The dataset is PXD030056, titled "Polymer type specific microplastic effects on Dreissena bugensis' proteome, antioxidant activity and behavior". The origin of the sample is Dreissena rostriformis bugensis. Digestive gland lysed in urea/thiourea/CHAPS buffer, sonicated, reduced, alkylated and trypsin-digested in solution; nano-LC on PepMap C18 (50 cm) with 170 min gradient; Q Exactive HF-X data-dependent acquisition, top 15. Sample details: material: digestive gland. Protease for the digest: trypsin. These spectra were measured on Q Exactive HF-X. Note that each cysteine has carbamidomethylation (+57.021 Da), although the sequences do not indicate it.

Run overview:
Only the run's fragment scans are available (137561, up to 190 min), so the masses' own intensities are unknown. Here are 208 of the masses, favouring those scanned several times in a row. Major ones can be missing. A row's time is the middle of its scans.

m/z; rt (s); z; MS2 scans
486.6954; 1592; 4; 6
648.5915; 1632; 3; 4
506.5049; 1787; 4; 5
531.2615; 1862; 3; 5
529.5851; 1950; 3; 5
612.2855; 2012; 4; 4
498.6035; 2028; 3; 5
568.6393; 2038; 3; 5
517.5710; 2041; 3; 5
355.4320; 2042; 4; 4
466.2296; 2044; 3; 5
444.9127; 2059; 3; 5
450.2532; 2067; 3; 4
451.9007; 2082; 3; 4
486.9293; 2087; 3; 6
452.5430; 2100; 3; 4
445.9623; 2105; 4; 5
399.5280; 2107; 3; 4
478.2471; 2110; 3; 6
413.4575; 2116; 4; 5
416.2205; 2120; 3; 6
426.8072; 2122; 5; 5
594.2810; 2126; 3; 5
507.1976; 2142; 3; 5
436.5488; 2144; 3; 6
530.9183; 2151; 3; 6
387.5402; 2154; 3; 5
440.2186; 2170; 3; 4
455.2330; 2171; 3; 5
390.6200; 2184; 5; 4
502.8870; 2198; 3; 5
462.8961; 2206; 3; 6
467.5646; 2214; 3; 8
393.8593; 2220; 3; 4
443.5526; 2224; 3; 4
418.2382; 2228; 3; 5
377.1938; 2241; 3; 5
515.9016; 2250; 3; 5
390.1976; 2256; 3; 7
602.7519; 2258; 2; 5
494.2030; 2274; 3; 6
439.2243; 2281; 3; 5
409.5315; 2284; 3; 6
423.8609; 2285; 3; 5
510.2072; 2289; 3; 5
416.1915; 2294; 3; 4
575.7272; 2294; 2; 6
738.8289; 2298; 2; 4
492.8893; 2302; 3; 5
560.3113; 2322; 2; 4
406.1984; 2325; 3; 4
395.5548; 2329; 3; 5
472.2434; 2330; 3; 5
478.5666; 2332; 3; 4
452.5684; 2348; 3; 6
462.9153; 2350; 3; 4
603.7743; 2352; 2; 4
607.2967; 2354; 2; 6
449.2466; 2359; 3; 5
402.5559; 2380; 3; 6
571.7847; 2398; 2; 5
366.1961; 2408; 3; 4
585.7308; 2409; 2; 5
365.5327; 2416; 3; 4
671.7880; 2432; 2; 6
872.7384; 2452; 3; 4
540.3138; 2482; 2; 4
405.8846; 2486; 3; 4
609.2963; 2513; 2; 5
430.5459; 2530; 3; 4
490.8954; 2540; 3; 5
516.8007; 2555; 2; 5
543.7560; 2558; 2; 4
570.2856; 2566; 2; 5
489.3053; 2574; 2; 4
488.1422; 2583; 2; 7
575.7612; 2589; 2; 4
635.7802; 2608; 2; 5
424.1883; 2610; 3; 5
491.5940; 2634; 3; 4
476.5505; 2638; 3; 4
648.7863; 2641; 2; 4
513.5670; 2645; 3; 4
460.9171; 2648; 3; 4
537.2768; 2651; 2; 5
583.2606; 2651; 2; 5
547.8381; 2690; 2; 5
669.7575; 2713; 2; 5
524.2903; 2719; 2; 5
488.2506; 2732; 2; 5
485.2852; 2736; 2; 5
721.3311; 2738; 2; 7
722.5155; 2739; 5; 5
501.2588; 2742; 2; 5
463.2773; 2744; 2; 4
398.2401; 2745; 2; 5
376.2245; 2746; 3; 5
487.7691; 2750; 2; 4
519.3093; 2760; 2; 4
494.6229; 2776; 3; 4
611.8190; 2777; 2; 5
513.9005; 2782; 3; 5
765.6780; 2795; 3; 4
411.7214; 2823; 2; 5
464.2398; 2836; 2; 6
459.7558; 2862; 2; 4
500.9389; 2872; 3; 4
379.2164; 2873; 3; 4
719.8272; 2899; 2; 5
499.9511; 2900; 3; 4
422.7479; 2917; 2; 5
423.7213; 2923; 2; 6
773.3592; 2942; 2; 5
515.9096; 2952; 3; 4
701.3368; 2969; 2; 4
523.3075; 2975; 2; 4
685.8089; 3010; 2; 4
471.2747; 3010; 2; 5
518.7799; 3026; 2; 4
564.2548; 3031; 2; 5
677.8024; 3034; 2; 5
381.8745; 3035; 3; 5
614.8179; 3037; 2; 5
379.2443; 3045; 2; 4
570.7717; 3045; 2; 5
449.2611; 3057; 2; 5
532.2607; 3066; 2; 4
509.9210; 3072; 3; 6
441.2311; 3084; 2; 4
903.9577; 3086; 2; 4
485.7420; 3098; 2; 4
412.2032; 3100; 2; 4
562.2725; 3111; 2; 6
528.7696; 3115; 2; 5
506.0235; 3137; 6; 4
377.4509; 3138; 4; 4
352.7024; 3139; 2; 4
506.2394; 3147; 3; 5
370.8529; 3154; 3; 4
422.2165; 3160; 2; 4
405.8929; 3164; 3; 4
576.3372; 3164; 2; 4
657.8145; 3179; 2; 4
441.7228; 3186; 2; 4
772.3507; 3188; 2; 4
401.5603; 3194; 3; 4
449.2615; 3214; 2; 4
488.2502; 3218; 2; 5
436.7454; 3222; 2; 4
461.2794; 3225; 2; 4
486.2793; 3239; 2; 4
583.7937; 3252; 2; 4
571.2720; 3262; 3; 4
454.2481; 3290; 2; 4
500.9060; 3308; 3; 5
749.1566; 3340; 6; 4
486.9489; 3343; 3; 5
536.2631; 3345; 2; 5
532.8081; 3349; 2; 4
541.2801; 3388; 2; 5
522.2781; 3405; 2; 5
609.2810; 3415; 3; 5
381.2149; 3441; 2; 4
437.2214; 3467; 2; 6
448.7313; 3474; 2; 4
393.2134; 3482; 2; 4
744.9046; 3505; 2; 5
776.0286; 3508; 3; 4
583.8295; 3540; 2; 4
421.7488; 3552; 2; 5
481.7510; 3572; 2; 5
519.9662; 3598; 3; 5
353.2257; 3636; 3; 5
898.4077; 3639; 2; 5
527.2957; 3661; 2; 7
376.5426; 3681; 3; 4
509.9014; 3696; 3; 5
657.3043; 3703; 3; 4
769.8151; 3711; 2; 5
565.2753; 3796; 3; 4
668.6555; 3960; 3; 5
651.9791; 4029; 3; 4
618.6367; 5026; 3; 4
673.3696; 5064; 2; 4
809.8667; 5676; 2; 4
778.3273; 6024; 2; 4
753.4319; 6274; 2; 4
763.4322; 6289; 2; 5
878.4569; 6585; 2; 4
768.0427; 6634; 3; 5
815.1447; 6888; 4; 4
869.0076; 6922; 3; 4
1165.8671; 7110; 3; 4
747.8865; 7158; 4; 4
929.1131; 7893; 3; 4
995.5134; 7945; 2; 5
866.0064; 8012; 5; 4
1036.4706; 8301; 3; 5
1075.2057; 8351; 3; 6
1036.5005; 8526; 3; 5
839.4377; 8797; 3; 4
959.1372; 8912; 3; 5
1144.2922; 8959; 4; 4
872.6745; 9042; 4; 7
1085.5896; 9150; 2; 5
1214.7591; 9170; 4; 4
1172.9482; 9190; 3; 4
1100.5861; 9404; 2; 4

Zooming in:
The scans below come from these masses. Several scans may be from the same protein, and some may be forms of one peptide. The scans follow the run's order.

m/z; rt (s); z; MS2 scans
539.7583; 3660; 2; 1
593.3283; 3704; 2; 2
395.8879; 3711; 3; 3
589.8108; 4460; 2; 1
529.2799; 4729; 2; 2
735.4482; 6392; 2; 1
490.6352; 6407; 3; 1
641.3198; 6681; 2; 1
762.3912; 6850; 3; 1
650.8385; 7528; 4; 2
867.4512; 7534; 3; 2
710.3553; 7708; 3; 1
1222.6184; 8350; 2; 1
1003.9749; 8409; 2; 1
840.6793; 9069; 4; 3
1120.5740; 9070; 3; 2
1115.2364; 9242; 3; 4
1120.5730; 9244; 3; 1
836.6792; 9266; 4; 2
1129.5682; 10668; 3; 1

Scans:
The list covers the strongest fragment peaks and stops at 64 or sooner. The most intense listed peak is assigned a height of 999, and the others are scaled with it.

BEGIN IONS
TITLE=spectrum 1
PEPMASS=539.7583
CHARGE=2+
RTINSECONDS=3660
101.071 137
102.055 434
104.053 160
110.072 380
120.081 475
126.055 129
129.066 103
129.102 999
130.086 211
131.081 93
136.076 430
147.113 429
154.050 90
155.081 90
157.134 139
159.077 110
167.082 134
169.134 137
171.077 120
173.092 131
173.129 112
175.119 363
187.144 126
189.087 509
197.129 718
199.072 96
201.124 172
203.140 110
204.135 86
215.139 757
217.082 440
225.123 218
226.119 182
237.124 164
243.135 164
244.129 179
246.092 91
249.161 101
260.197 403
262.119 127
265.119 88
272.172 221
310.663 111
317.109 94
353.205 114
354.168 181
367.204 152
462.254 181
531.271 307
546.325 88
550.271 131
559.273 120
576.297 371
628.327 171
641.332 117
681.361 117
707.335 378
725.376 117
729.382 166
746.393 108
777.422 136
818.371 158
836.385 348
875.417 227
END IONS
Peaks accounted for:
* 147.113 = y1 +K
* 260.197 = y2 +L
* 462.254 = y4 +SD
* 576.297 = y5 +N
* 707.335 = y6 +M
* 354.168 = y6²⁺
* 836.385 = y7 +E
* 243.135 = b2 +EL
* 129.102 = y1-H2O
* 130.086 = y1-NH3
* 559.273 = y5-NH3
* 818.371 = y7-H2O
* 225.123 = b2-H2O
* 102.055 = a1
* 215.139 = a2
* 317.109 = int. NSD
* 104.053 = imm(M)
First choice: ELEMNSDLK, 99%
Protein: 40S ribosomal protein S7 (DPMN_084510, A0A9D3YB52, Dreissena polymorpha)

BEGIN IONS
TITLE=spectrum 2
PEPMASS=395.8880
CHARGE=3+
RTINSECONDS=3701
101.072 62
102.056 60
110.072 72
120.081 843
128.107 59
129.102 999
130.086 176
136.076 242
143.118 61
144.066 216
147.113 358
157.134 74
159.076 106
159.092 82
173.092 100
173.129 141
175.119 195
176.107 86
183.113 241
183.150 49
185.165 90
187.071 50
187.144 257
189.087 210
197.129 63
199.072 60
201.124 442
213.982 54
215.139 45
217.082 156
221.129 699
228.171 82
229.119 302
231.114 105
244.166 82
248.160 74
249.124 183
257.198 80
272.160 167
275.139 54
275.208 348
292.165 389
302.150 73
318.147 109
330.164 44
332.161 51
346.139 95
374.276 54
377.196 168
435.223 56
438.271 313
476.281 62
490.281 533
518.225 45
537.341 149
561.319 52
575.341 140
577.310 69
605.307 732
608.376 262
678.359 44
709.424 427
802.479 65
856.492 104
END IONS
Peaks accounted for:
* 147.113 = y1 +K
* 275.208 = y2 +K
* 438.271 = y3 +Y
* 537.341 = y4 +V
* 608.376 = y5 +A
* 709.424 = y6 +T
* 856.492 = y7 +F
* 229.119 = b2 +LD
* 330.164 = b3 +T
* 129.102 = y1-H2O
* 130.086 = y1-NH3
* 257.198 = y2-H2O
* 201.124 = a2
* 272.160 = int. TAV
* 435.223 = int. TAVY
* 120.081 = imm(F)
* 136.076 = imm(Y)
First choice: LDTFTAVYKK, 99%
Protein: 40S ribosomal protein S7 (DPMN_084510, A0A9D3YB52, Dreissena polymorpha)

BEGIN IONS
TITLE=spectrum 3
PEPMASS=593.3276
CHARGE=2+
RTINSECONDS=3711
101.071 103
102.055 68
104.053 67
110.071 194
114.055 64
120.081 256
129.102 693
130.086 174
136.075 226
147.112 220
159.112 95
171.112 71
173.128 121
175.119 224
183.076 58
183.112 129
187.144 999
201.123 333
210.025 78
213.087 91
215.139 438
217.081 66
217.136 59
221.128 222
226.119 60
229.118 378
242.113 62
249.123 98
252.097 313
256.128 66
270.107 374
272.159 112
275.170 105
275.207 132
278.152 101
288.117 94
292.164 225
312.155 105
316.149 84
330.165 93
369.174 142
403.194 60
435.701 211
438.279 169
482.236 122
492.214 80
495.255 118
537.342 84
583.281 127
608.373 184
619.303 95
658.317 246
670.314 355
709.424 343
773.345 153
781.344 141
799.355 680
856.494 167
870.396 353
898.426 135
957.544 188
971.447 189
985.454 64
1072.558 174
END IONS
Same neutral mass as scan 2, at another charge and at about the same time. Recurring here: scan 2's b3, y1, y2, y3, y4, y5, y6 and y7.
Peaks accounted for:
* 147.112 = y1 +K
* 275.207 = y2 +K
* 438.279 = y3 +Y
* 537.342 = y4 +V
* 608.373 = y5 +A
* 709.424 = y6 +T
* 856.494 = y7 +F
* 957.544 = y8 +T
* 1072.558 = y9 +D
* 229.118 = b2 +LD
* 330.165 = b3 +T
* 129.102 = y1-H2O
* 130.086 = y1-NH3
* 312.155 = b3-H2O
* 201.123 = a2
* 272.159 = int. TAV
* 120.081 = imm(F)
* 136.075 = imm(Y)
First choice: LDTFTAVYKK, 99%
Protein: 40S ribosomal protein S7 (DPMN_084510, A0A9D3YB52, Dreissena polymorpha)

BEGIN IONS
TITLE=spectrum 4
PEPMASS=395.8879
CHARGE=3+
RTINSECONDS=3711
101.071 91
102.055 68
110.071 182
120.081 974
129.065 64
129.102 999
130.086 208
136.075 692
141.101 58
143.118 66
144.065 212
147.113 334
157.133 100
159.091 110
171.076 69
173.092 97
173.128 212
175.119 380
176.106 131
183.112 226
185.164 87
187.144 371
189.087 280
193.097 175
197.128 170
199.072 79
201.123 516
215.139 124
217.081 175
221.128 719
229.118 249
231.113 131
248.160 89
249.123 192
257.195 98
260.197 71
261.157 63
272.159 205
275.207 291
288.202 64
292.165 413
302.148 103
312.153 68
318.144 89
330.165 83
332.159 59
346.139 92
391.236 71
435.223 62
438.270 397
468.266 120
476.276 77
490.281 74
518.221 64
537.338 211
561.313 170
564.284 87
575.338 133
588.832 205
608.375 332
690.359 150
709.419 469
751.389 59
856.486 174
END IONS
Same precursor as scan 2 and at about the same time. Shared peaks include that scan's b3, y1, y2, y3, y4, y5, y6 and y7.
Peaks accounted for:
* 147.113 = y1 +K
* 275.207 = y2 +K
* 438.270 = y3 +Y
* 537.338 = y4 +V
* 608.375 = y5 +A
* 709.419 = y6 +T
* 856.486 = y7 +F
* 229.118 = b2 +LD
* 330.165 = b3 +T
* 129.102 = y1-H2O
* 130.086 = y1-NH3
* 257.195 = y2-H2O
* 312.153 = b3-H2O
* 201.123 = a2
* 272.159 = int. TAV
* 391.236 = int. VYK
* 435.223 = int. TAVY
* 120.081 = imm(F)
* 136.075 = imm(Y)
First choice: LDTFTAVYKK, 99%
Protein: 40S ribosomal protein S7 (DPMN_084510, A0A9D3YB52, Dreissena polymorpha)

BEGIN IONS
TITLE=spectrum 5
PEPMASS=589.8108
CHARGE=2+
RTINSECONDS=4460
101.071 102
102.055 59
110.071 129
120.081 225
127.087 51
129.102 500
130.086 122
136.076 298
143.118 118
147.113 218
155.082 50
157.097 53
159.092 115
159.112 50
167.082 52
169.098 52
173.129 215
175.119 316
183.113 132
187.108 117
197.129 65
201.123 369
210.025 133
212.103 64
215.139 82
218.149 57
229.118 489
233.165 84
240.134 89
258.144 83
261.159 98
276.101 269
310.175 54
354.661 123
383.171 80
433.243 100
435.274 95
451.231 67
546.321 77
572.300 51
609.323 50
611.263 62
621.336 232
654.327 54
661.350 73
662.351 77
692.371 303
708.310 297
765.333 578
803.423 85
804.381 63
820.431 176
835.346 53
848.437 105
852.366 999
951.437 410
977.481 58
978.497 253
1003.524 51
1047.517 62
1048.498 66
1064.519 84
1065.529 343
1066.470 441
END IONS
Peaks accounted for:
* 175.119 = y1 +R
* 435.274 = y3 +LF
* 621.336 = y5 +GE
* 692.371 = y6 +A
* 820.431 = y7 +Q
* 978.497 = y9 +GT
* 1065.529 = y10 +S
* 201.123 = b2 +IS
* 258.144 = b3 +G
* 1047.517 = y10-H2O
* 1048.498 = y10-NH3
* 183.113 = b2-H2O
* 240.134 = b3-H2O
* 173.129 = a2
* 101.071 = imm(Q)
* 102.055 = imm(E)
* 120.081 = imm(F)
First choice: ISGTQAGELFR, 99%
Protein: RalBP1-associated Eps domain-containing protein 1 (DPMN_049939, A0A9D4CF77, Dreissena polymorpha)

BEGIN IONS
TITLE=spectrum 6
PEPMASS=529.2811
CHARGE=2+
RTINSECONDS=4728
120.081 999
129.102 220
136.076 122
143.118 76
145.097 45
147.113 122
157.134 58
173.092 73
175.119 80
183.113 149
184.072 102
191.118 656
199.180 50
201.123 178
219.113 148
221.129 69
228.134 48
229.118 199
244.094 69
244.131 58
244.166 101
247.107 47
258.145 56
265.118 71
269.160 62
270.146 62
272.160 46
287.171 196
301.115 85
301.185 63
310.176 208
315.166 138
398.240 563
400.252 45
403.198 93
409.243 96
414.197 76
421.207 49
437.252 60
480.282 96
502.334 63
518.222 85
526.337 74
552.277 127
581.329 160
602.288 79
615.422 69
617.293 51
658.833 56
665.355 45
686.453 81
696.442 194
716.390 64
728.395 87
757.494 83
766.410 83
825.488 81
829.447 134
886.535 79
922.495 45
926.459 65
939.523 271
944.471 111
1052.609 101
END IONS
Compared with scan 3, this peptide measures about 128.09 Da lighter. Shared peaks include that scan's b2 and y1. Moved by the same mass: that scan's y4 to 409.243 (y3 here), y5 to 480.282 (y4 here), y6 to 581.329 (y5 here), y7 to 728.395 (y6 here), y8 to 829.447 (y7 here).
Peaks accounted for:
* 147.113 = y1 +K
* 310.176 = y2 +Y
* 409.243 = y3 +V
* 480.282 = y4 +A
* 581.329 = y5 +T
* 728.395 = y6 +F
* 829.447 = y7 +T
* 944.471 = y8 +D
* 229.118 = b2 +LD
* 129.102 = y1-H2O
* 926.459 = y8-H2O
* 201.123 = a2
* 272.160 = int. TAV
* 421.207 = int. TFTA
* 120.081 = imm(F)
* 136.076 = imm(Y)
First choice: LDTFTAVYK, 99%
Protein: 40S ribosomal protein S7 (DPMN_084510, A0A9D3YB52, Dreissena polymorpha)

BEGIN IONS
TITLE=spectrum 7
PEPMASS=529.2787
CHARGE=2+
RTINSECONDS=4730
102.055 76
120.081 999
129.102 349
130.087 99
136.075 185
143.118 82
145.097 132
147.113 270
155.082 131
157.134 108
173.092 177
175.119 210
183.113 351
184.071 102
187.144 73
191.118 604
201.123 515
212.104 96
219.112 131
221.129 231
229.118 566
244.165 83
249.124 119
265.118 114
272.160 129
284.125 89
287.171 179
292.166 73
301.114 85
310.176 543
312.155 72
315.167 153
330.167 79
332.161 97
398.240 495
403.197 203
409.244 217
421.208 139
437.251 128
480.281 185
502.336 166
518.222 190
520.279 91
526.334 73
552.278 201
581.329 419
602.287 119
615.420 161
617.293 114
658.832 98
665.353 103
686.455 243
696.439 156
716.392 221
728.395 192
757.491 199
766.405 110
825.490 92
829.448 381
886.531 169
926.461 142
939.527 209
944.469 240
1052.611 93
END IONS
The same precursor as scan 6 and at about the same time. The peaks in common include that scan's y1, y2, y3, y4, y5, y6, y7 and y8.
Peaks accounted for:
* 147.113 = y1 +K
* 310.176 = y2 +Y
* 409.244 = y3 +V
* 480.281 = y4 +A
* 581.329 = y5 +T
* 728.395 = y6 +F
* 829.448 = y7 +T
* 944.469 = y8 +D
* 229.118 = b2 +LD
* 330.167 = b3 +T
* 129.102 = y1-H2O
* 130.087 = y1-NH3
* 292.166 = y2-H2O
* 926.461 = y8-H2O
* 312.155 = b3-H2O
* 201.123 = a2
* 520.279 = precursor-H2O²⁺
* 145.097 = int. TA-CO
* 155.082 = int. TA-H2O
* 173.092 = int. TA
* 221.129 = int. TF-CO
* 249.124 = int. TF
* 272.160 = int. TAV
* 421.208 = int. TFTA
* 120.081 = imm(F)
* 136.075 = imm(Y)
First choice: LDTFTAVYK, 99%
Protein: 40S ribosomal protein S7 (DPMN_084510, A0A9D3YB52, Dreissena polymorpha)

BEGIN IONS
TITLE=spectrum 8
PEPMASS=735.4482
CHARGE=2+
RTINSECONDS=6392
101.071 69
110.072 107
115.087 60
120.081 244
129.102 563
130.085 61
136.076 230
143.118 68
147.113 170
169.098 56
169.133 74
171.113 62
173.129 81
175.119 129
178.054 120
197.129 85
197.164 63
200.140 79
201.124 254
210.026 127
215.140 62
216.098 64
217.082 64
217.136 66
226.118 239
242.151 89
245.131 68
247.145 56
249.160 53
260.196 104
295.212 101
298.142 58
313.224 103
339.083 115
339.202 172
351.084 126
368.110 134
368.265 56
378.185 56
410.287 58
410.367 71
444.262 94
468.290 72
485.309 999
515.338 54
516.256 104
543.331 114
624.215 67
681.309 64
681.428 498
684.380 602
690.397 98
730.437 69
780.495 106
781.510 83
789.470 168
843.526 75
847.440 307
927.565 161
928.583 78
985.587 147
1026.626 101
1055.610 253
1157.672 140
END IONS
Peaks accounted for:
* 147.113 = y1 +K
* 260.196 = y2 +L
* 485.309 = y4 +PQ
* 681.428 = y6 +PV
* 780.495 = y7 +V
* 927.565 = y8 +F
* 1026.626 = y9 +V
* 1157.672 = y10 +M
* 200.140 = b2 +KA
* 313.224 = b3 +I
* 444.262 = b4 +M
* 543.331 = b5 +V
* 690.397 = b6 +F
* 789.470 = b7 +V
* 985.587 = b9 +PV
* 129.102 = y1-H2O
* 130.085 = y1-NH3
* 295.212 = b3-H2O
* 515.338 = a5
* 339.202 = int. PQL
* 378.185 = int. MVF
* 101.071 = imm(Q)
* 120.081 = imm(F)
First choice: KAIMVFVPVPQLK, 99%
Protein: 40S ribosomal protein S7 (DPMN_084510, A0A9D3YB52, Dreissena polymorpha)

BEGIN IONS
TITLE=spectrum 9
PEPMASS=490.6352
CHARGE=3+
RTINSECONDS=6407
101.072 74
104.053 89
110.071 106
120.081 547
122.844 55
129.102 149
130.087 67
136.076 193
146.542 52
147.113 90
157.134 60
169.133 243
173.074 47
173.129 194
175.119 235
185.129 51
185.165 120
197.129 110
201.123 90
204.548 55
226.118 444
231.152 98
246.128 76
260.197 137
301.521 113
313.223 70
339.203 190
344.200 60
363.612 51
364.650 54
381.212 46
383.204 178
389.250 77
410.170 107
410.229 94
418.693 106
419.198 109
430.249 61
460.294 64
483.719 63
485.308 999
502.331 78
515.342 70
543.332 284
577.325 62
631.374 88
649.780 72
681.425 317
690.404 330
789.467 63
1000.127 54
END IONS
Same neutral mass as scan 8, in a different charge state and at about the same time. Recurring here: that scan's b3, b5, b6, b7, y1, y2, y4 and y6.
Peaks accounted for:
* 147.113 = y1 +K
* 260.197 = y2 +L
* 485.308 = y4 +PQ
* 681.425 = y6 +PV
* 313.223 = b3 +KAI
* 543.332 = b5 +MV
* 690.404 = b6 +F
* 789.467 = b7 +V
* 129.102 = y1-H2O
* 130.087 = y1-NH3
* 157.134 = int. AI-CO
* 169.133 = int. VP-CO
* 185.129 = int. AI
* 197.129 = int. VP
* 226.118 = int. PQ
* 339.203 = int. PQL
* 344.200 = int. IMV
* 101.072 = imm(Q)
* 104.053 = imm(M)
* 120.081 = imm(F)
First choice: KAIMVFVPVPQLK, 99%
Protein: 40S ribosomal protein S7 (DPMN_084510, A0A9D3YB52, Dreissena polymorpha)

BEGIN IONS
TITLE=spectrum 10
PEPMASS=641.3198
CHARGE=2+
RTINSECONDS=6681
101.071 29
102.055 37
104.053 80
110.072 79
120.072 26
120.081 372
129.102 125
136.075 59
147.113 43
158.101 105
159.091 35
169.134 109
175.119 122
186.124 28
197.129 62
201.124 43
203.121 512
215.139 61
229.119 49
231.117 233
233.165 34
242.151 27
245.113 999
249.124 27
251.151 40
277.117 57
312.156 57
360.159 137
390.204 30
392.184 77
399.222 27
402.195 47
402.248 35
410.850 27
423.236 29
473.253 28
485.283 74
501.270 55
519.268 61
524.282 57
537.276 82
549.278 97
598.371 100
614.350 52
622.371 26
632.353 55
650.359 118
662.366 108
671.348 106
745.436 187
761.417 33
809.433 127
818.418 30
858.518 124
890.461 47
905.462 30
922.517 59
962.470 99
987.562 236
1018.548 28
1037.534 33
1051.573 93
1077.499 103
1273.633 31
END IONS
Peaks accounted for:
* 245.113 = y2 +PE
* 392.184 = y3 +F
* 402.195 = b4
* 501.270 = b5 +V
* 614.350 = b6 +I
* 761.417 = b7 +F
* 890.461 = b8 +E
* 1037.534 = b9 +F
* 519.268 = b9²⁺
* 390.204 = int. IFE
* 102.055 = imm(E)
* 120.081 = imm(F)
First choice: TGKDVIFEFPE, 99%
Protein: 40S ribosomal protein S7 (DPMN_084510, A0A9D3YB52, Dreissena polymorpha)

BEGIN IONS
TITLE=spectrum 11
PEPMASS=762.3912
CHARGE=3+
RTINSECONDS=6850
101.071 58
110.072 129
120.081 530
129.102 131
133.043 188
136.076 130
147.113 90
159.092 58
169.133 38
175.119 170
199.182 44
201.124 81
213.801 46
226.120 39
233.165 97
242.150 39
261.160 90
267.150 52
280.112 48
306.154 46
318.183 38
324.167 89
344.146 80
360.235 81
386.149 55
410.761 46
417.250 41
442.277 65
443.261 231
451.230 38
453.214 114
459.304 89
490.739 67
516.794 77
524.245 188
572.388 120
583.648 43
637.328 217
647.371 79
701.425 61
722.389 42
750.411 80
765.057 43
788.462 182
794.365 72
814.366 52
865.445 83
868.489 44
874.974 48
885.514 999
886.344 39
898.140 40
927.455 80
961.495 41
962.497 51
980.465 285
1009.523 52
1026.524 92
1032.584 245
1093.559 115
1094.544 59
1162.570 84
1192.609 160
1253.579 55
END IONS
Peaks accounted for:
* 175.119 = y1 +R
* 360.235 = y3 +GK
* 459.304 = y4 +V
* 572.388 = y5 +I
* 701.425 = y6 +E
* 788.462 = y7 +S
* 885.514 = y8 +P
* 443.261 = y8²⁺
* 1032.584 = y9 +F
* 516.794 = y9²⁺
* 1192.609 = y10 +C
* 324.167 = b3 +SVH
* 453.214 = b4 +E
* 524.245 = b5 +A
* 637.328 = b6 +I
* 750.411 = b7 +L
* 865.445 = b8 +D
* 980.465 = b9 +D
* 490.739 = b9²⁺
* 1093.559 = b10 +L
* 1253.579 = b11 +C
* 442.277 = y4-NH3
* 868.489 = y8-NH3
* 306.154 = b3-H2O
* 344.146 = int. LDD
* 451.230 = int. HEAI
* 110.072 = imm(H)
* 120.081 = imm(F)
* 133.043 = imm(C(cam))
First choice: SVHEAILDDLCFPSEIVGKR, 99%
Protein: 40S ribosomal protein S7 (DPMN_084510, A0A9D3YB52, Dreissena polymorpha)

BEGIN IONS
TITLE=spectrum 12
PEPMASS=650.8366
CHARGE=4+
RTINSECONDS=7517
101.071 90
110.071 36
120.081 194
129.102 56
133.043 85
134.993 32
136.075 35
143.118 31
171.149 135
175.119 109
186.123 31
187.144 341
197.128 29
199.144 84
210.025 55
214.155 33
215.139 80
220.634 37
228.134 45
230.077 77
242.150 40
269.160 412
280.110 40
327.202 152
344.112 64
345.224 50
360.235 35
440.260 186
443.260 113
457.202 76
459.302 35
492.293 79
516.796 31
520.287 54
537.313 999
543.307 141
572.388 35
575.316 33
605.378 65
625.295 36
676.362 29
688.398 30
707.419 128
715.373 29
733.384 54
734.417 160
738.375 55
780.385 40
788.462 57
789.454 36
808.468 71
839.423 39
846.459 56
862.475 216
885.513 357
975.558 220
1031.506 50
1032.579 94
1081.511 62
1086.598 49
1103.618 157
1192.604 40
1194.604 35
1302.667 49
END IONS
Relative to scan 11, the neutral mass is about 315.17 Da heavier. Shared peaks include scan 11's y4, y5, y7, y8, y8²⁺, y9, y9²⁺ and y10. Shifted by that mass: scan 11's b5 to 839.423 (b8 here).
Peaks accounted for:
* 175.119 = y1 +R
* 360.235 = y3 +GK
* 459.302 = y4 +V
* 572.388 = y5 +I
* 788.462 = y7 +SE
* 885.513 = y8 +P
* 443.260 = y8²⁺
* 1032.579 = y9 +F
* 516.796 = y9²⁺
* 1192.604 = y10 +C
* 733.384 = y19³⁺
* 215.139 = b2 +TL
* 839.423 = b8
* 197.128 = b2-H2O
* 187.144 = a2
* 110.071 = imm(H)
* 120.081 = imm(F)
* 133.043 = imm(C(cam))
First choice: TLTSVHEAILDDLCFPSEIVGKR, 99%
Protein: 40S ribosomal protein S7 (DPMN_084510, A0A9D3YB52, Dreissena polymorpha)

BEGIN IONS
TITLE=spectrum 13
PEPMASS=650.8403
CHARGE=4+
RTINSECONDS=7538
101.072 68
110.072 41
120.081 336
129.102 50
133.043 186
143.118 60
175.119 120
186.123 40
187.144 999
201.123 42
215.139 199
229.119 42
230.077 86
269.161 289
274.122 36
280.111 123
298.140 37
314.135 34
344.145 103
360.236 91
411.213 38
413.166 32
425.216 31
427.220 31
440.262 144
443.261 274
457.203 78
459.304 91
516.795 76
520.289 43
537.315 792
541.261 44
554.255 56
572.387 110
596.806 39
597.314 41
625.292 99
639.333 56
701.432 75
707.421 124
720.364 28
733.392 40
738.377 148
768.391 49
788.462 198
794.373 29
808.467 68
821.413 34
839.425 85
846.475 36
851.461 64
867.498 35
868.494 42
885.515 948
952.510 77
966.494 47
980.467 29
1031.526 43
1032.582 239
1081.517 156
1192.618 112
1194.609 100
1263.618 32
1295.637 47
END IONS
Same precursor as scan 12 and at about the same time. Shared peaks include scan 12's y4, y5, y7, y8, y8²⁺, y9, y9²⁺ and y10.
Peaks accounted for:
* 175.119 = y1 +R
* 360.236 = y3 +GK
* 459.304 = y4 +V
* 572.387 = y5 +I
* 701.432 = y6 +E
* 788.462 = y7 +S
* 885.515 = y8 +P
* 443.261 = y8²⁺
* 1032.582 = y9 +F
* 516.795 = y9²⁺
* 1192.618 = y10 +C
* 596.806 = y10²⁺
* 215.139 = b2 +TL
* 768.391 = b7
* 839.425 = b8 +A
* 952.510 = b9 +I
* 1295.637 = b12 +LDD
* 867.498 = y8-H2O
* 868.494 = y8-NH3
* 821.413 = b8-H2O
* 411.213 = b8-H2O²⁺
* 187.144 = a2
* 186.123 = int. GK
* 201.123 = int. LD-CO
* 229.119 = int. LD
* 274.122 = int. LC
* 314.135 = int. PSE
* 344.145 = int. LDD
* 425.216 = int. TSVH
* 427.220 = int. PSEI
* 110.072 = imm(H)
* 120.081 = imm(F)
* 133.043 = imm(C(cam))
First choice: TLTSVHEAILDDLCFPSEIVGKR, 99%
Protein: 40S ribosomal protein S7 (DPMN_084510, A0A9D3YB52, Dreissena polymorpha)

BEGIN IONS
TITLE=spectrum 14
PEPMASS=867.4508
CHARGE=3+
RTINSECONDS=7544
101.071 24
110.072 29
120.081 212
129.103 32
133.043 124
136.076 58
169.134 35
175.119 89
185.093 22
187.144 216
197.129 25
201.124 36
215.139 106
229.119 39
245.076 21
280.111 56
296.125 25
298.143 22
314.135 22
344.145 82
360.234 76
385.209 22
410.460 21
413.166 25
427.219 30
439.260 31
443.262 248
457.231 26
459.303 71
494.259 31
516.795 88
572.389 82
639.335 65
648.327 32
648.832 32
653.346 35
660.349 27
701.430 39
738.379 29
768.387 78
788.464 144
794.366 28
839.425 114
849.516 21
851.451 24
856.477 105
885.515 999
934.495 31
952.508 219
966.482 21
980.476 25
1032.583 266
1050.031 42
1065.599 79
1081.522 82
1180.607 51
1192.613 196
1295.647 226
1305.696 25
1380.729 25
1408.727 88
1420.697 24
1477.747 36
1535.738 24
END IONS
The same neutral mass as scan 13, at another charge and at about the same time. Shared peaks include scan 13's y5, y6, y7, y8, y8²⁺, y9, y9²⁺ and y10.
Peaks accounted for:
* 175.119 = y1 +R
* 360.234 = y3 +GK
* 459.303 = y4 +V
* 572.389 = y5 +I
* 701.430 = y6 +E
* 788.464 = y7 +S
* 885.515 = y8 +P
* 443.262 = y8²⁺
* 1032.583 = y9 +F
* 516.795 = y9²⁺
* 1192.613 = y10 +C
* 1305.696 = y11 +L
* 653.346 = y11²⁺
* 1535.738 = y13 +DD
* 1050.031 = y18²⁺
* 215.139 = b2 +TL
* 768.387 = b7
* 839.425 = b8 +A
* 952.508 = b9 +I
* 1065.599 = b10 +L
* 1295.647 = b12 +DD
* 648.327 = b12²⁺
* 1408.727 = b13 +L
* 197.129 = b2-H2O
* 385.209 = b4-H2O
* 934.495 = b9-H2O
* 187.144 = a2
* 1380.729 = a13
* 185.093 = int. PS
* 201.124 = int. LD-CO
* 229.119 = int. LD
* 296.125 = int. PSE-H2O
* 314.135 = int. PSE
* 344.145 = int. LDD
* 427.219 = int. PSEI
* 457.231 = int. ILDD
* 110.072 = imm(H)
* 120.081 = imm(F)
* 133.043 = imm(C(cam))
* 648.832 = b12²⁺ iso1
First choice: TLTSVHEAILDDLCFPSEIVGKR, 99%
Protein: 40S ribosomal protein S7 (DPMN_084510, A0A9D3YB52, Dreissena polymorpha)

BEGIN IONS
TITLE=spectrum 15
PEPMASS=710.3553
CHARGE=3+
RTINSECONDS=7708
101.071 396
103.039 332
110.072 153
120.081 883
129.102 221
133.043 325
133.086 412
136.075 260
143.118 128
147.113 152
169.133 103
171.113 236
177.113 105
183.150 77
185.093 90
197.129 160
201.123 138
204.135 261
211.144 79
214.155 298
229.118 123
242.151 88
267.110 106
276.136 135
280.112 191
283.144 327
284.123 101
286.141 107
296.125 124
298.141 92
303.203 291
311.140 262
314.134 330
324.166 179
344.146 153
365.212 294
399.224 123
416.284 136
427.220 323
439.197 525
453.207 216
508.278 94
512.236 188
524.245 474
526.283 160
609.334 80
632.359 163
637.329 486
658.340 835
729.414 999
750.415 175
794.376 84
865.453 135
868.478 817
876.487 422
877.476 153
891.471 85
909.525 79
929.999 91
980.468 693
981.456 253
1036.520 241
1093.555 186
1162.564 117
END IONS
Compared with scan 11, the neutral mass is about 156.11 Da lighter. Shared peaks include scan 11's b3, b4, b5, b6, b7, b8, b9 and b10. Shifted by that mass, divided by the ion's charge: scan 11's y4 to 303.203 (y3 here), y5 to 416.284 (y4 here), y7 to 632.359 (y6 here), y8 to 729.414 (y7 here), y8²⁺ to 365.212 (y7²⁺ here).
Peaks accounted for:
* 147.113 = y1 +K
* 204.135 = y2 +G
* 303.203 = y3 +V
* 416.284 = y4 +I
* 632.359 = y6 +SE
* 729.414 = y7 +P
* 365.212 = y7²⁺
* 876.487 = y8 +F
* 1036.520 = y9 +C
* 324.166 = b3 +SVH
* 453.207 = b4 +E
* 524.245 = b5 +A
* 637.329 = b6 +I
* 750.415 = b7 +L
* 865.453 = b8 +D
* 980.468 = b9 +D
* 1093.555 = b10 +L
* 129.102 = y1-H2O
* 609.334 = a6
* 185.093 = int. PS
* 201.123 = int. LD-CO
* 229.118 = int. LD
* 267.110 = int. HE
* 296.125 = int. PSE-H2O
* 314.134 = int. PSE
* 344.146 = int. LDD
* 399.224 = int. EIVG
* 427.220 = int. PSEI
* 110.072 = imm(H)
* 120.081 = imm(F)
* 133.043 = imm(C(cam))
First choice: SVHEAILDDLCFPSEIVGK, 99%
Protein: 40S ribosomal protein S7 (DPMN_084510, A0A9D3YB52, Dreissena polymorpha)

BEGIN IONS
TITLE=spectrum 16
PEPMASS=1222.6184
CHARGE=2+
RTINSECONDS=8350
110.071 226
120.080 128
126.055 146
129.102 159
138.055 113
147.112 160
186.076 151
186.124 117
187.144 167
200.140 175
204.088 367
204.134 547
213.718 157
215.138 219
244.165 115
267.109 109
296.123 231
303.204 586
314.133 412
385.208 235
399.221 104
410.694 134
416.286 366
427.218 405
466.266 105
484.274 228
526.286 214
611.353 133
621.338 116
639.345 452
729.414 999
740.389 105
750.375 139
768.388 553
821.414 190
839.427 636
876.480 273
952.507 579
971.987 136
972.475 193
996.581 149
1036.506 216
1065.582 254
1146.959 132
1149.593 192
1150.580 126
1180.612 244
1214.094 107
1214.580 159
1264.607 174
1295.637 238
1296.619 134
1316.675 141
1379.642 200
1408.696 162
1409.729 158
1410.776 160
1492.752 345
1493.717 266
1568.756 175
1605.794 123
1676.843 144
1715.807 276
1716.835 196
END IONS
Compared with scan 12, this peptide measures about 156.10 Da lighter. The peaks in common include scan 12's b2 and b8. Moved by the same mass: scan 12's y3 to 204.134 (y2 here), y4 to 303.204 (y3 here), y5 to 416.286 (y4 here), y8 to 729.414 (y7 here), y9 to 876.480 (y8 here).
Peaks accounted for:
* 147.112 = y1 +K
* 204.134 = y2 +G
* 303.204 = y3 +V
* 416.286 = y4 +I
* 729.414 = y7 +PSE
* 876.480 = y8 +F
* 1036.506 = y9 +C
* 1149.593 = y10 +L
* 1264.607 = y11 +D
* 1379.642 = y12 +D
* 1492.752 = y13 +L
* 1605.794 = y14 +I
* 1676.843 = y15 +A
* 971.987 = y17²⁺ +HE
* 215.138 = b2 +TL
* 639.345 = b6
* 768.388 = b7 +E
* 839.427 = b8 +A
* 952.507 = b9 +I
* 1065.582 = b10 +L
* 1180.612 = b11 +D
* 1295.637 = b12 +D
* 1568.756 = b14 +LC
* 1715.807 = b15 +F
* 129.102 = y1-H2O
* 186.124 = y2-H2O
* 385.208 = b4-H2O
* 484.274 = b5-H2O
* 621.338 = b6-H2O
* 750.375 = b7-H2O
* 821.414 = b8-H2O
* 187.144 = a2
* 611.353 = a6
* 740.389 = a7
* 1214.094 = precursor-NH3²⁺
* 267.109 = int. HE
* 296.123 = int. PSE-H2O
* 314.133 = int. PSE
* 399.221 = int. EIVG
* 427.218 = int. PSEI
* 526.286 = int. PSEIV
* 110.071 = imm(H)
* 120.080 = imm(F)
First choice: TLTSVHEAILDDLCFPSEIVGK, 99%
Protein: 40S ribosomal protein S7 (DPMN_084510, A0A9D3YB52, Dreissena polymorpha)

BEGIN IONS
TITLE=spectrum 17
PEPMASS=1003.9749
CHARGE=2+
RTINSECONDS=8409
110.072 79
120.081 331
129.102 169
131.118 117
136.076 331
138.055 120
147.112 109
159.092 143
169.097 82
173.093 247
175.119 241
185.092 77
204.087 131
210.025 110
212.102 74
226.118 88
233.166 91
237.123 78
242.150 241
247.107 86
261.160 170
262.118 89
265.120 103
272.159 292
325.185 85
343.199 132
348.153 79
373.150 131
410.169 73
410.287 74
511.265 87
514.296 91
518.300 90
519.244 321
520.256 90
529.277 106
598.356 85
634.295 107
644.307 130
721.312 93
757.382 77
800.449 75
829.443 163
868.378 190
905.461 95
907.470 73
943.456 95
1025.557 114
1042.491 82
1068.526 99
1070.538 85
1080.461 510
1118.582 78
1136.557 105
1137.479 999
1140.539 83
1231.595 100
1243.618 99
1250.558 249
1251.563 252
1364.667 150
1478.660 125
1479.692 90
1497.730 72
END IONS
Peaks accounted for:
* 175.119 = y1 +R
* 519.244 = y5
* 721.312 = y7 +SD
* 868.378 = y8 +F
* 1080.461 = y10 +PD
* 1137.479 = y11 +G
* 1250.558 = y12 +L
* 1478.660 = y14 +DL
* 173.093 = b2 +TA
* 272.159 = b3 +V
* 343.199 = b4 +A
* 529.277 = b5 +W
* 644.307 = b6 +D
* 757.382 = b7 +L
* 325.185 = b4-H2O
* 511.265 = b5-H2O
* 242.150 = int. AVA
* 373.150 = int. AWD
* 120.081 = imm(F)
* 159.092 = imm(W)
* 1251.563 = y12 iso1
First choice: TAVAWDLLGPDFSDGSAER, 99%
Protein: RalBP1-associated Eps domain-containing protein 1 (DPMN_049939, A0A9D4CF77, Dreissena polymorpha)

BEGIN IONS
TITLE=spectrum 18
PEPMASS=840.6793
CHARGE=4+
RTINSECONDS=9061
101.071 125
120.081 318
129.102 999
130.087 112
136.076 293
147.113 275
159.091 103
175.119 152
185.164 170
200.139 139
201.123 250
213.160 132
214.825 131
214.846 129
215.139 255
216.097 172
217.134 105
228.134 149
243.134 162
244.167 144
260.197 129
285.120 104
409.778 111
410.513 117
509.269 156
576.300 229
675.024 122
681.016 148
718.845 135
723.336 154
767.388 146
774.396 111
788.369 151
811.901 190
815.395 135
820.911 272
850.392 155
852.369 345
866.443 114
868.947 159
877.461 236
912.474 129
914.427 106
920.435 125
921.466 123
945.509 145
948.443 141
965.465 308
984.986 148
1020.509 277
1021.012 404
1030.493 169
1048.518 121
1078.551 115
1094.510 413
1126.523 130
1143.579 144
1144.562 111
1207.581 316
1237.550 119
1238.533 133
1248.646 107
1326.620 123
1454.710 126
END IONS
Relative to scan 1, this peptide measures about 2281.19 Da heavier. Recurring here: scan 1's y1, y2 and y5.
Peaks accounted for:
* 147.113 = y1 +K
* 260.197 = y2 +L
* 576.300 = y5 +NSD
* 723.336 = y6 +M(ox)
* 852.369 = y7 +E
* 965.465 = y8 +L
* 1094.510 = y9 +E
* 1207.581 = y10 +L
* 213.160 = b2 +IV
* 820.911 = b15²⁺
* 877.461 = b16²⁺ +I
* 984.986 = b18²⁺ +SQ
* 1020.509 = b19²⁺ +A
* 129.102 = y1-H2O
* 130.087 = y1-NH3
* 948.443 = y8-NH3
* 811.901 = b15-H2O²⁺
* 868.947 = b16-NH3²⁺
* 912.474 = b17-NH3²⁺
* 185.164 = a2
* 509.269 = int. PPGEK
* 101.071 = imm(Q)
* 120.081 = imm(F)
* 1021.012 = b19²⁺ iso1
First choice: IVKPPGEKPDEFESSISQALLELEM(ox)NSDLK, 90%
Protein: 40S ribosomal protein S7 (DPMN_084510, A0A9D3YB52, Dreissena polymorpha)

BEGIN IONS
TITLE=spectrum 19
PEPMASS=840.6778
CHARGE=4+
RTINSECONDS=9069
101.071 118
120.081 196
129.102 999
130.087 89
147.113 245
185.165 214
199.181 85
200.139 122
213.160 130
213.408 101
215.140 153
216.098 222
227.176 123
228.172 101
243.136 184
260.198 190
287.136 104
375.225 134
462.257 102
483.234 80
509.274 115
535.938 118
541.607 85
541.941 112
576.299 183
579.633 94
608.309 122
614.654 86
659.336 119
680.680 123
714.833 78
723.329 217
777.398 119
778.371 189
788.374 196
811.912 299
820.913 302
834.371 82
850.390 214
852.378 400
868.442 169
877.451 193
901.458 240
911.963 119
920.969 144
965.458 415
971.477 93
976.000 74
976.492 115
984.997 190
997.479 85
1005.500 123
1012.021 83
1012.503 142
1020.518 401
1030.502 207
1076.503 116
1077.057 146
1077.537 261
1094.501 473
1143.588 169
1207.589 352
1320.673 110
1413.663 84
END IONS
The same precursor as scan 18 and at about the same time. The peaks in common include that scan's y1, y2, y5, y6, y7, y8, y9 and y10.
Peaks accounted for:
* 147.113 = y1 +K
* 260.198 = y2 +L
* 375.225 = y3 +D
* 462.257 = y4 +S
* 576.299 = y5 +N
* 723.329 = y6 +M(ox)
* 852.378 = y7 +E
* 965.458 = y8 +L
* 483.234 = y8²⁺
* 1094.501 = y9 +E
* 1207.589 = y10 +L
* 1320.673 = y11 +L
* 213.160 = b2 +IV
* 777.398 = b14²⁺
* 820.913 = b15²⁺ +S
* 877.451 = b16²⁺ +I
* 920.969 = b17²⁺ +S
* 984.997 = b18²⁺ +Q
* 1020.518 = b19²⁺ +A
* 680.680 = b19³⁺
* 1077.057 = b20²⁺ +L
* 129.102 = y1-H2O
* 130.087 = y1-NH3
* 659.336 = y6-CH4SO
* 788.374 = y7-CH4SO
* 834.371 = y7-H2O
* 901.458 = y8-CH4SO
* 1030.502 = y9-CH4SO
* 1076.503 = y9-H2O
* 1143.588 = y10-CH4SO
* 811.912 = b15-H2O²⁺
* 868.442 = b16-H2O²⁺
* 911.963 = b17-H2O²⁺
* 976.000 = b18-H2O²⁺
* 976.492 = b18-NH3²⁺
* 185.165 = a2
* 199.181 = int. LL-CO
* 215.140 = int. LE-CO
* 216.098 = int. SQ
* 227.176 = int. LL
* 228.172 = int. VK
* 243.136 = int. LE
* 287.136 = int. SQA
* 509.274 = int. PPGEK
* 101.071 = imm(Q)
* 120.081 = imm(F)
First choice: IVKPPGEKPDEFESSISQALLELEM(ox)NSDLK, 99%
Protein: 40S ribosomal protein S7 (DPMN_084510, A0A9D3YB52, Dreissena polymorpha)

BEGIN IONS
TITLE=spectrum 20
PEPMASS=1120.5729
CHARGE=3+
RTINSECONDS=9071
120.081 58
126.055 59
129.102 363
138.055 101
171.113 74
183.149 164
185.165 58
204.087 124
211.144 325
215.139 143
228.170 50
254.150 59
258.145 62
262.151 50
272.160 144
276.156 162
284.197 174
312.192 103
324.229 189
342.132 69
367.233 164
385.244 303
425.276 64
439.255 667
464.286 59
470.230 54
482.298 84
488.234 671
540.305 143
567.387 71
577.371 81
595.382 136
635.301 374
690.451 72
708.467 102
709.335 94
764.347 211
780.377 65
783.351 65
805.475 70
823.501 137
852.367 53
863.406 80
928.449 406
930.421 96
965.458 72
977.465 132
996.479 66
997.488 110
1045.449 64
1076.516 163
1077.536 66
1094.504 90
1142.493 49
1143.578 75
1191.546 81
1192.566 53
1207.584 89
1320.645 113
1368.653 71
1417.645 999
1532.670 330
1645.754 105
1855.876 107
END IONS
Same neutral mass as scan 18, at another charge and at about the same time. Recurring here: scan 18's y7, y8, y9 and y10.
Peaks accounted for:
* 852.367 = y7
* 965.458 = y8 +L
* 1094.504 = y9 +E
* 1207.584 = y10 +L
* 129.102 = y1-H2O
* 1076.516 = y19-H2O²⁺
* 324.229 = b3-NH3
* 211.144 = b4-NH3²⁺
* 185.165 = a2
* 120.081 = imm(F)
First choice: IVKPPGEKPDEFESSISQALLELEM(ox)NSDLK, 60%
Protein: 40S ribosomal protein S7 (DPMN_084510, A0A9D3YB52, Dreissena polymorpha), if the peptide is right

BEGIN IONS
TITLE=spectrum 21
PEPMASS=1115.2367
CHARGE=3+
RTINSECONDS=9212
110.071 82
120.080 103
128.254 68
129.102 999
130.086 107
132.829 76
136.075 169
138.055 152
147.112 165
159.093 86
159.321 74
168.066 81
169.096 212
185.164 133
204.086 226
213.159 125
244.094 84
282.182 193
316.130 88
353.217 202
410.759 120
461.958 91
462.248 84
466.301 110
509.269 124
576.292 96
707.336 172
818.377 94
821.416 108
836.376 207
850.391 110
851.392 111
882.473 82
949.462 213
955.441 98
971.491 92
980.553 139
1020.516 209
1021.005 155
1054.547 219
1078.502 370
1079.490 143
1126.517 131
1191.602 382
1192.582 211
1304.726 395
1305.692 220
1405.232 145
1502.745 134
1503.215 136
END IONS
Relative to scan 19, the neutral mass is about 15.99 Da lighter. Shared peaks include that scan's b2, b19²⁺, y1, y4 and y5. Shifted by that mass: that scan's y6 to 707.336, y7 to 836.376, y8 to 949.462, y9 to 1078.502, y10 to 1191.602.
Peaks accounted for:
* 147.112 = y1 +K
* 462.248 = y4 +SDL
* 576.292 = y5 +N
* 707.336 = y6 +M
* 836.376 = y7 +E
* 949.462 = y8 +L
* 1078.502 = y9 +E
* 1191.602 = y10 +L
* 213.159 = b2 +IV
* 1020.516 = b19²⁺
* 129.102 = y1-H2O
* 130.086 = y1-NH3
* 818.377 = y7-H2O
* 185.164 = a2
* 509.269 = int. PPGEK
* 120.080 = imm(F)
First choice: IVKPPGEKPDEFESSISQALLELEMNSDLK, 90%
Protein: 40S ribosomal protein S7 (DPMN_084510, A0A9D3YB52, Dreissena polymorpha)

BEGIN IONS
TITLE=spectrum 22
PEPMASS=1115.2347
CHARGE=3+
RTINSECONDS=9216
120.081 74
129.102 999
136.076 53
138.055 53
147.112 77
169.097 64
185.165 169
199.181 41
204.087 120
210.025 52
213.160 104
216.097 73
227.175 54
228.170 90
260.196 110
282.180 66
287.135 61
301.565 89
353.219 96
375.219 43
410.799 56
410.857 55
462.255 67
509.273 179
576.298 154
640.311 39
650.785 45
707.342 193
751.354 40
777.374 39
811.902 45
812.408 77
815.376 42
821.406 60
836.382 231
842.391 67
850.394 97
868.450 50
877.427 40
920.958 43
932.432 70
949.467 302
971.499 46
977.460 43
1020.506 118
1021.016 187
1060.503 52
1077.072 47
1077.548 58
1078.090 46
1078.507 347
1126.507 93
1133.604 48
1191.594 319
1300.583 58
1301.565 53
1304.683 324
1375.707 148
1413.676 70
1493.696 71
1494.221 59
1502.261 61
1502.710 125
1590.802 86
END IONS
Same precursor as scan 21 and at about the same time. The peaks in common include scan 21's y1, y4, y5, y6, y7, y8, y9 and y10.
Peaks accounted for:
* 147.112 = y1 +K
* 260.196 = y2 +L
* 375.219 = y3 +D
* 462.255 = y4 +S
* 576.298 = y5 +N
* 707.342 = y6 +M
* 836.382 = y7 +E
* 949.467 = y8 +L
* 1078.507 = y9 +E
* 1191.594 = y10 +L
* 1304.683 = y11 +L
* 1375.707 = y12 +A
* 1590.802 = y14 +SQ
* 1077.548 = y19²⁺
* 213.160 = b2 +IV
* 920.958 = b17²⁺
* 1020.506 = b19²⁺ +QA
* 1077.072 = b20²⁺ +L
* 1133.604 = b21²⁺ +L
* 129.102 = y1-H2O
* 932.432 = y8-NH3
* 1060.503 = y9-H2O
* 1493.696 = y27-NH3²⁺
* 811.902 = b15-H2O²⁺
* 812.408 = b15-NH3²⁺
* 868.450 = b16-H2O²⁺
* 185.165 = a2
* 199.181 = int. LL-CO
* 216.097 = int. SQ
* 227.175 = int. LL
* 228.170 = int. VK
* 287.135 = int. SQA
* 509.273 = int. PPGEK
* 120.081 = imm(F)
* 1021.016 = b19²⁺ iso1
First choice: IVKPPGEKPDEFESSISQALLELEMNSDLK, 99%
Protein: 40S ribosomal protein S7 (DPMN_084510, A0A9D3YB52, Dreissena polymorpha)

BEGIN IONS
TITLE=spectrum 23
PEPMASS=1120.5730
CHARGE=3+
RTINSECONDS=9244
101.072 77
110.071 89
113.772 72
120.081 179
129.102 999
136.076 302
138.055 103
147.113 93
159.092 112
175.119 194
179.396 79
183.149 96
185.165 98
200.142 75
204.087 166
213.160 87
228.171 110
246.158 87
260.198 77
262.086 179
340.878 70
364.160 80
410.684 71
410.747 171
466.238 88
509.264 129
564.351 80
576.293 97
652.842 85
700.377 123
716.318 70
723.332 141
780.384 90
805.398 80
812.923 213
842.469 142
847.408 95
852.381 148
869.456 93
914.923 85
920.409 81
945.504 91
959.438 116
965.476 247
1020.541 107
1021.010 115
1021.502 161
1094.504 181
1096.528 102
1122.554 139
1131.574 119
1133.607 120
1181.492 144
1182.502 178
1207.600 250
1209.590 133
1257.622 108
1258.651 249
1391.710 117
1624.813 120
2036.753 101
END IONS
Same neutral mass as scan 18, in a different charge state, but 3 min later. Recurring here: that scan's y1, y2, y5, y6, y7, y8, y9 and y10.
Peaks accounted for:
* 147.113 = y1 +K
* 260.198 = y2 +L
* 576.293 = y5 +NSD
* 723.332 = y6 +M(ox)
* 852.381 = y7 +E
* 965.476 = y8 +L
* 1094.504 = y9 +E
* 1207.600 = y10 +L
* 1391.710 = y12 +AL
* 213.160 = b2 +IV
* 1133.607 = b21²⁺
* 129.102 = y1-H2O
* 185.165 = a2
* 101.072 = imm(Q)
* 120.081 = imm(F)
First choice: IVKPPGEKPDEFESSISQALLELEM(ox)NSDLK, 90%
Protein: 40S ribosomal protein S7 (DPMN_084510, A0A9D3YB52, Dreissena polymorpha)

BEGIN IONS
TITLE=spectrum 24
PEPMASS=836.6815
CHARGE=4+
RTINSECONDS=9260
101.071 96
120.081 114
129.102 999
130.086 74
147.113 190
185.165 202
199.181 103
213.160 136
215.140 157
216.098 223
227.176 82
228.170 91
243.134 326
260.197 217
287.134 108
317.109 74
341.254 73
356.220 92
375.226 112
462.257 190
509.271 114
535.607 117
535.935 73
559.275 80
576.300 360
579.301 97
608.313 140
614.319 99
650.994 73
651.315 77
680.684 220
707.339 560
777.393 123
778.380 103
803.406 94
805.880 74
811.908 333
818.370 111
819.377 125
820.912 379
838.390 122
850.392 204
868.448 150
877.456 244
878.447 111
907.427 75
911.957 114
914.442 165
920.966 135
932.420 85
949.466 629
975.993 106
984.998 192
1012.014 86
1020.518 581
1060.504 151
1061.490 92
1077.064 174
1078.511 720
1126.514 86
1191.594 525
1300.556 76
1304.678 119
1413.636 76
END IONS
The same neutral mass as scan 21, at another charge. Shared peaks include scan 21's b19²⁺, y1, y4, y5, y6, y8, y9 and y10.
Peaks accounted for:
* 147.113 = y1 +K
* 260.197 = y2 +L
* 375.226 = y3 +D
* 462.257 = y4 +S
* 576.300 = y5 +N
* 707.339 = y6 +M
* 949.466 = y8 +LE
* 1078.511 = y9 +E
* 1191.594 = y10 +L
* 1304.678 = y11 +L
* 213.160 = b2 +IV
* 341.254 = b3 +K
* 777.393 = b14²⁺
* 820.912 = b15²⁺ +S
* 877.456 = b16²⁺ +I
* 920.966 = b17²⁺ +S
* 614.319 = b17³⁺
* 984.998 = b18²⁺ +Q
* 1020.518 = b19²⁺ +A
* 680.684 = b19³⁺
* 1077.064 = b20²⁺ +L
* 129.102 = y1-H2O
* 130.086 = y1-NH3
* 559.275 = y5-NH3
* 818.370 = y7-H2O
* 1060.504 = y9-H2O
* 1061.490 = y9-NH3
* 811.908 = b15-H2O²⁺
* 868.448 = b16-H2O²⁺
* 911.957 = b17-H2O²⁺
* 975.993 = b18-H2O²⁺
* 1012.014 = b19-NH3²⁺
* 185.165 = a2
* 199.181 = int. LL-CO
* 215.140 = int. LE-CO
* 216.098 = int. SQ
* 227.176 = int. LL
* 228.170 = int. VK
* 243.134 = int. LE
* 287.134 = int. SQA
* 317.109 = int. NSD
* 356.220 = int. LLE
* 509.271 = int. PPGEK
* 101.071 = imm(Q)
* 120.081 = imm(F)
First choice: IVKPPGEKPDEFESSISQALLELEMNSDLK, 99%
Protein: 40S ribosomal protein S7 (DPMN_084510, A0A9D3YB52, Dreissena polymorpha)

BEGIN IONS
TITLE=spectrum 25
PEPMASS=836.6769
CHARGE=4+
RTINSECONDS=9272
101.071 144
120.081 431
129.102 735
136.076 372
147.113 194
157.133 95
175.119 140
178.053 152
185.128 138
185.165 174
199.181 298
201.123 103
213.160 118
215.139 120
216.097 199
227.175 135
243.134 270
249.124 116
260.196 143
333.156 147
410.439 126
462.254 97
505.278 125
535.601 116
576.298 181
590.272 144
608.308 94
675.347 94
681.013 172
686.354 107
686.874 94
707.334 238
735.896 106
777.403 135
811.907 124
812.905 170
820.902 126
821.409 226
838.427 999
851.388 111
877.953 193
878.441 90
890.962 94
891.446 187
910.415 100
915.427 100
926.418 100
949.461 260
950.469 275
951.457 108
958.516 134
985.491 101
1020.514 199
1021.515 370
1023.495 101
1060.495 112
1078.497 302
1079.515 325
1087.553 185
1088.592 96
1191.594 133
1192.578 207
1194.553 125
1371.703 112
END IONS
The same neutral mass as scan 22, in a different charge state. Recurring here: scan 22's y1, y2, y4, y5, y6, y8, y9 and y10.
Peaks accounted for:
* 147.113 = y1 +K
* 260.196 = y2 +L
* 462.254 = y4 +SD
* 576.298 = y5 +N
* 707.334 = y6 +M
* 949.461 = y8 +LE
* 1078.497 = y9 +E
* 1191.594 = y10 +L
* 213.160 = b2 +IV
* 777.403 = b14²⁺
* 820.902 = b15²⁺ +S
* 1020.514 = b19²⁺
* 129.102 = y1-H2O
* 1060.495 = y9-H2O
* 811.907 = b15-H2O²⁺
* 185.165 = a2
* 101.071 = imm(Q)
* 120.081 = imm(F)
* 821.409 = b15²⁺ iso1
* 950.469 = y8 iso1
First choice: IVKPPGEKPDEFESSISQALLELEMNSDLK, 90%
Protein: 40S ribosomal protein S7 (DPMN_084510, A0A9D3YB52, Dreissena polymorpha)

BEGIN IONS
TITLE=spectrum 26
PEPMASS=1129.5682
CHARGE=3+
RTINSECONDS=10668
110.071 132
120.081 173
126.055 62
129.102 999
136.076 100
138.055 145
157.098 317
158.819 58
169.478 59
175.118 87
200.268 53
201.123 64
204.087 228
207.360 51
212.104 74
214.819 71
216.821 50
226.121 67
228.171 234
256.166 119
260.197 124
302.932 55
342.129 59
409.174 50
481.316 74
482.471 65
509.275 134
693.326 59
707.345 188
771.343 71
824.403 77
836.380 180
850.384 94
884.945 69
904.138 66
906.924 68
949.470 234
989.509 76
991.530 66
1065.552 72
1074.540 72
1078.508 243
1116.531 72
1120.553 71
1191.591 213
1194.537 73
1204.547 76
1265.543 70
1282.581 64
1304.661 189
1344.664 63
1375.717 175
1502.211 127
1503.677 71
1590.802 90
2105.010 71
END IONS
Peaks accounted for:
* 260.197 = y2 +LK
* 707.345 = y6
* 836.380 = y7 +E
* 949.470 = y8 +L
* 1078.508 = y9 +E
* 1191.591 = y10 +L
* 1304.661 = y11 +L
* 1375.717 = y12 +A
* 1590.802 = y14 +SQ
* 1502.211 = y27²⁺
* 157.098 = b1 +(carb)-I
* 256.166 = b2 +V
* 481.316 = b4 +KP
* 129.102 = a1
* 228.171 = a2
* 201.123 = int. SI
* 342.129 = int. PDE
* 509.275 = int. PPGEK
* 120.081 = imm(F)
First choice: (carb)-IVKPPGEKPDEFESSISQALLELEMNSDLK, 40%
Protein: 40S ribosomal protein S7 (DPMN_084510, A0A9D3YB52, Dreissena polymorpha), if the peptide is right

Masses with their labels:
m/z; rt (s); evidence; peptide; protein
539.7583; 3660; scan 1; ELEMNSDLK; 40S ribosomal protein S7 (A0A9D3YB52)
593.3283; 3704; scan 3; LDTFTAVYKK; 40S ribosomal protein S7 (A0A9D3YB52)
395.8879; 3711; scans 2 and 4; LDTFTAVYKK; 40S ribosomal protein S7 (A0A9D3YB52)
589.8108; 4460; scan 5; ISGTQAGELFR; RalBP1-associated Eps domain-containing protein 1 (A0A9D4CF77)
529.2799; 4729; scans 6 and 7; LDTFTAVYK; 40S ribosomal protein S7 (A0A9D3YB52)
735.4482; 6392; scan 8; KAIMVFVPVPQLK; 40S ribosomal protein S7 (A0A9D3YB52)
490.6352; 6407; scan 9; KAIMVFVPVPQLK; 40S ribosomal protein S7 (A0A9D3YB52)
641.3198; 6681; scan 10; TGKDVIFEFPE; 40S ribosomal protein S7 (A0A9D3YB52)
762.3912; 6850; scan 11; SVHEAILDDLCFPSEIVGKR; 40S ribosomal protein S7 (A0A9D3YB52)
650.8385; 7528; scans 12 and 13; TLTSVHEAILDDLCFPSEIVGKR; 40S ribosomal protein S7 (A0A9D3YB52)
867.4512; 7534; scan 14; TLTSVHEAILDDLCFPSEIVGKR; 40S ribosomal protein S7 (A0A9D3YB52)
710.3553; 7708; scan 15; SVHEAILDDLCFPSEIVGK; 40S ribosomal protein S7 (A0A9D3YB52)
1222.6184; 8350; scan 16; TLTSVHEAILDDLCFPSEIVGK; 40S ribosomal protein S7 (A0A9D3YB52)
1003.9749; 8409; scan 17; TAVAWDLLGPDFSDGSAER; RalBP1-associated Eps domain-containing protein 1 (A0A9D4CF77)
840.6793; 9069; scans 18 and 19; IVKPPGEKPDEFESSISQALLELEM(ox)NSDLK; 40S ribosomal protein S7 (A0A9D3YB52)
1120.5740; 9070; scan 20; IVKPPGEKPDEFESSISQALLELEM(ox)NSDLK (uncertain); 40S ribosomal protein S7 (A0A9D3YB52), if the peptide is right
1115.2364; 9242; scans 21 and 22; IVKPPGEKPDEFESSISQALLELEMNSDLK; 40S ribosomal protein S7 (A0A9D3YB52)
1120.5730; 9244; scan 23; IVKPPGEKPDEFESSISQALLELEM(ox)NSDLK; 40S ribosomal protein S7 (A0A9D3YB52)
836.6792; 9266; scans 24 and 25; IVKPPGEKPDEFESSISQALLELEMNSDLK; 40S ribosomal protein S7 (A0A9D3YB52)
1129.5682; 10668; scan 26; (carb)-IVKPPGEKPDEFESSISQALLELEMNSDLK (only a guess); 40S ribosomal protein S7 (A0A9D3YB52), if the peptide is right

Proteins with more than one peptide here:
- Scans 1, 2, 3, 4, 6, 7, 8, 9, 10, 11, 12, 13, 14, 15, 16, 18, 19, 21, 22, 23, 24 and 25: 10 peptides of 40S ribosomal protein S7 (DPMN_084510, A0A9D3YB52, Dreissena polymorpha). These scans cover residues 8-37, 57-69, 120-142, 169-178 and 180-190 of its 190 residues. Scans 20 and 26 may belong here too.
- Scans 5 and 17: 2 peptides of RalBP1-associated Eps domain-containing protein 1 (DPMN_049939, A0A9D4CF77, Dreissena polymorpha). These scans cover residues 25-35 and 659-677 of its 743 residues.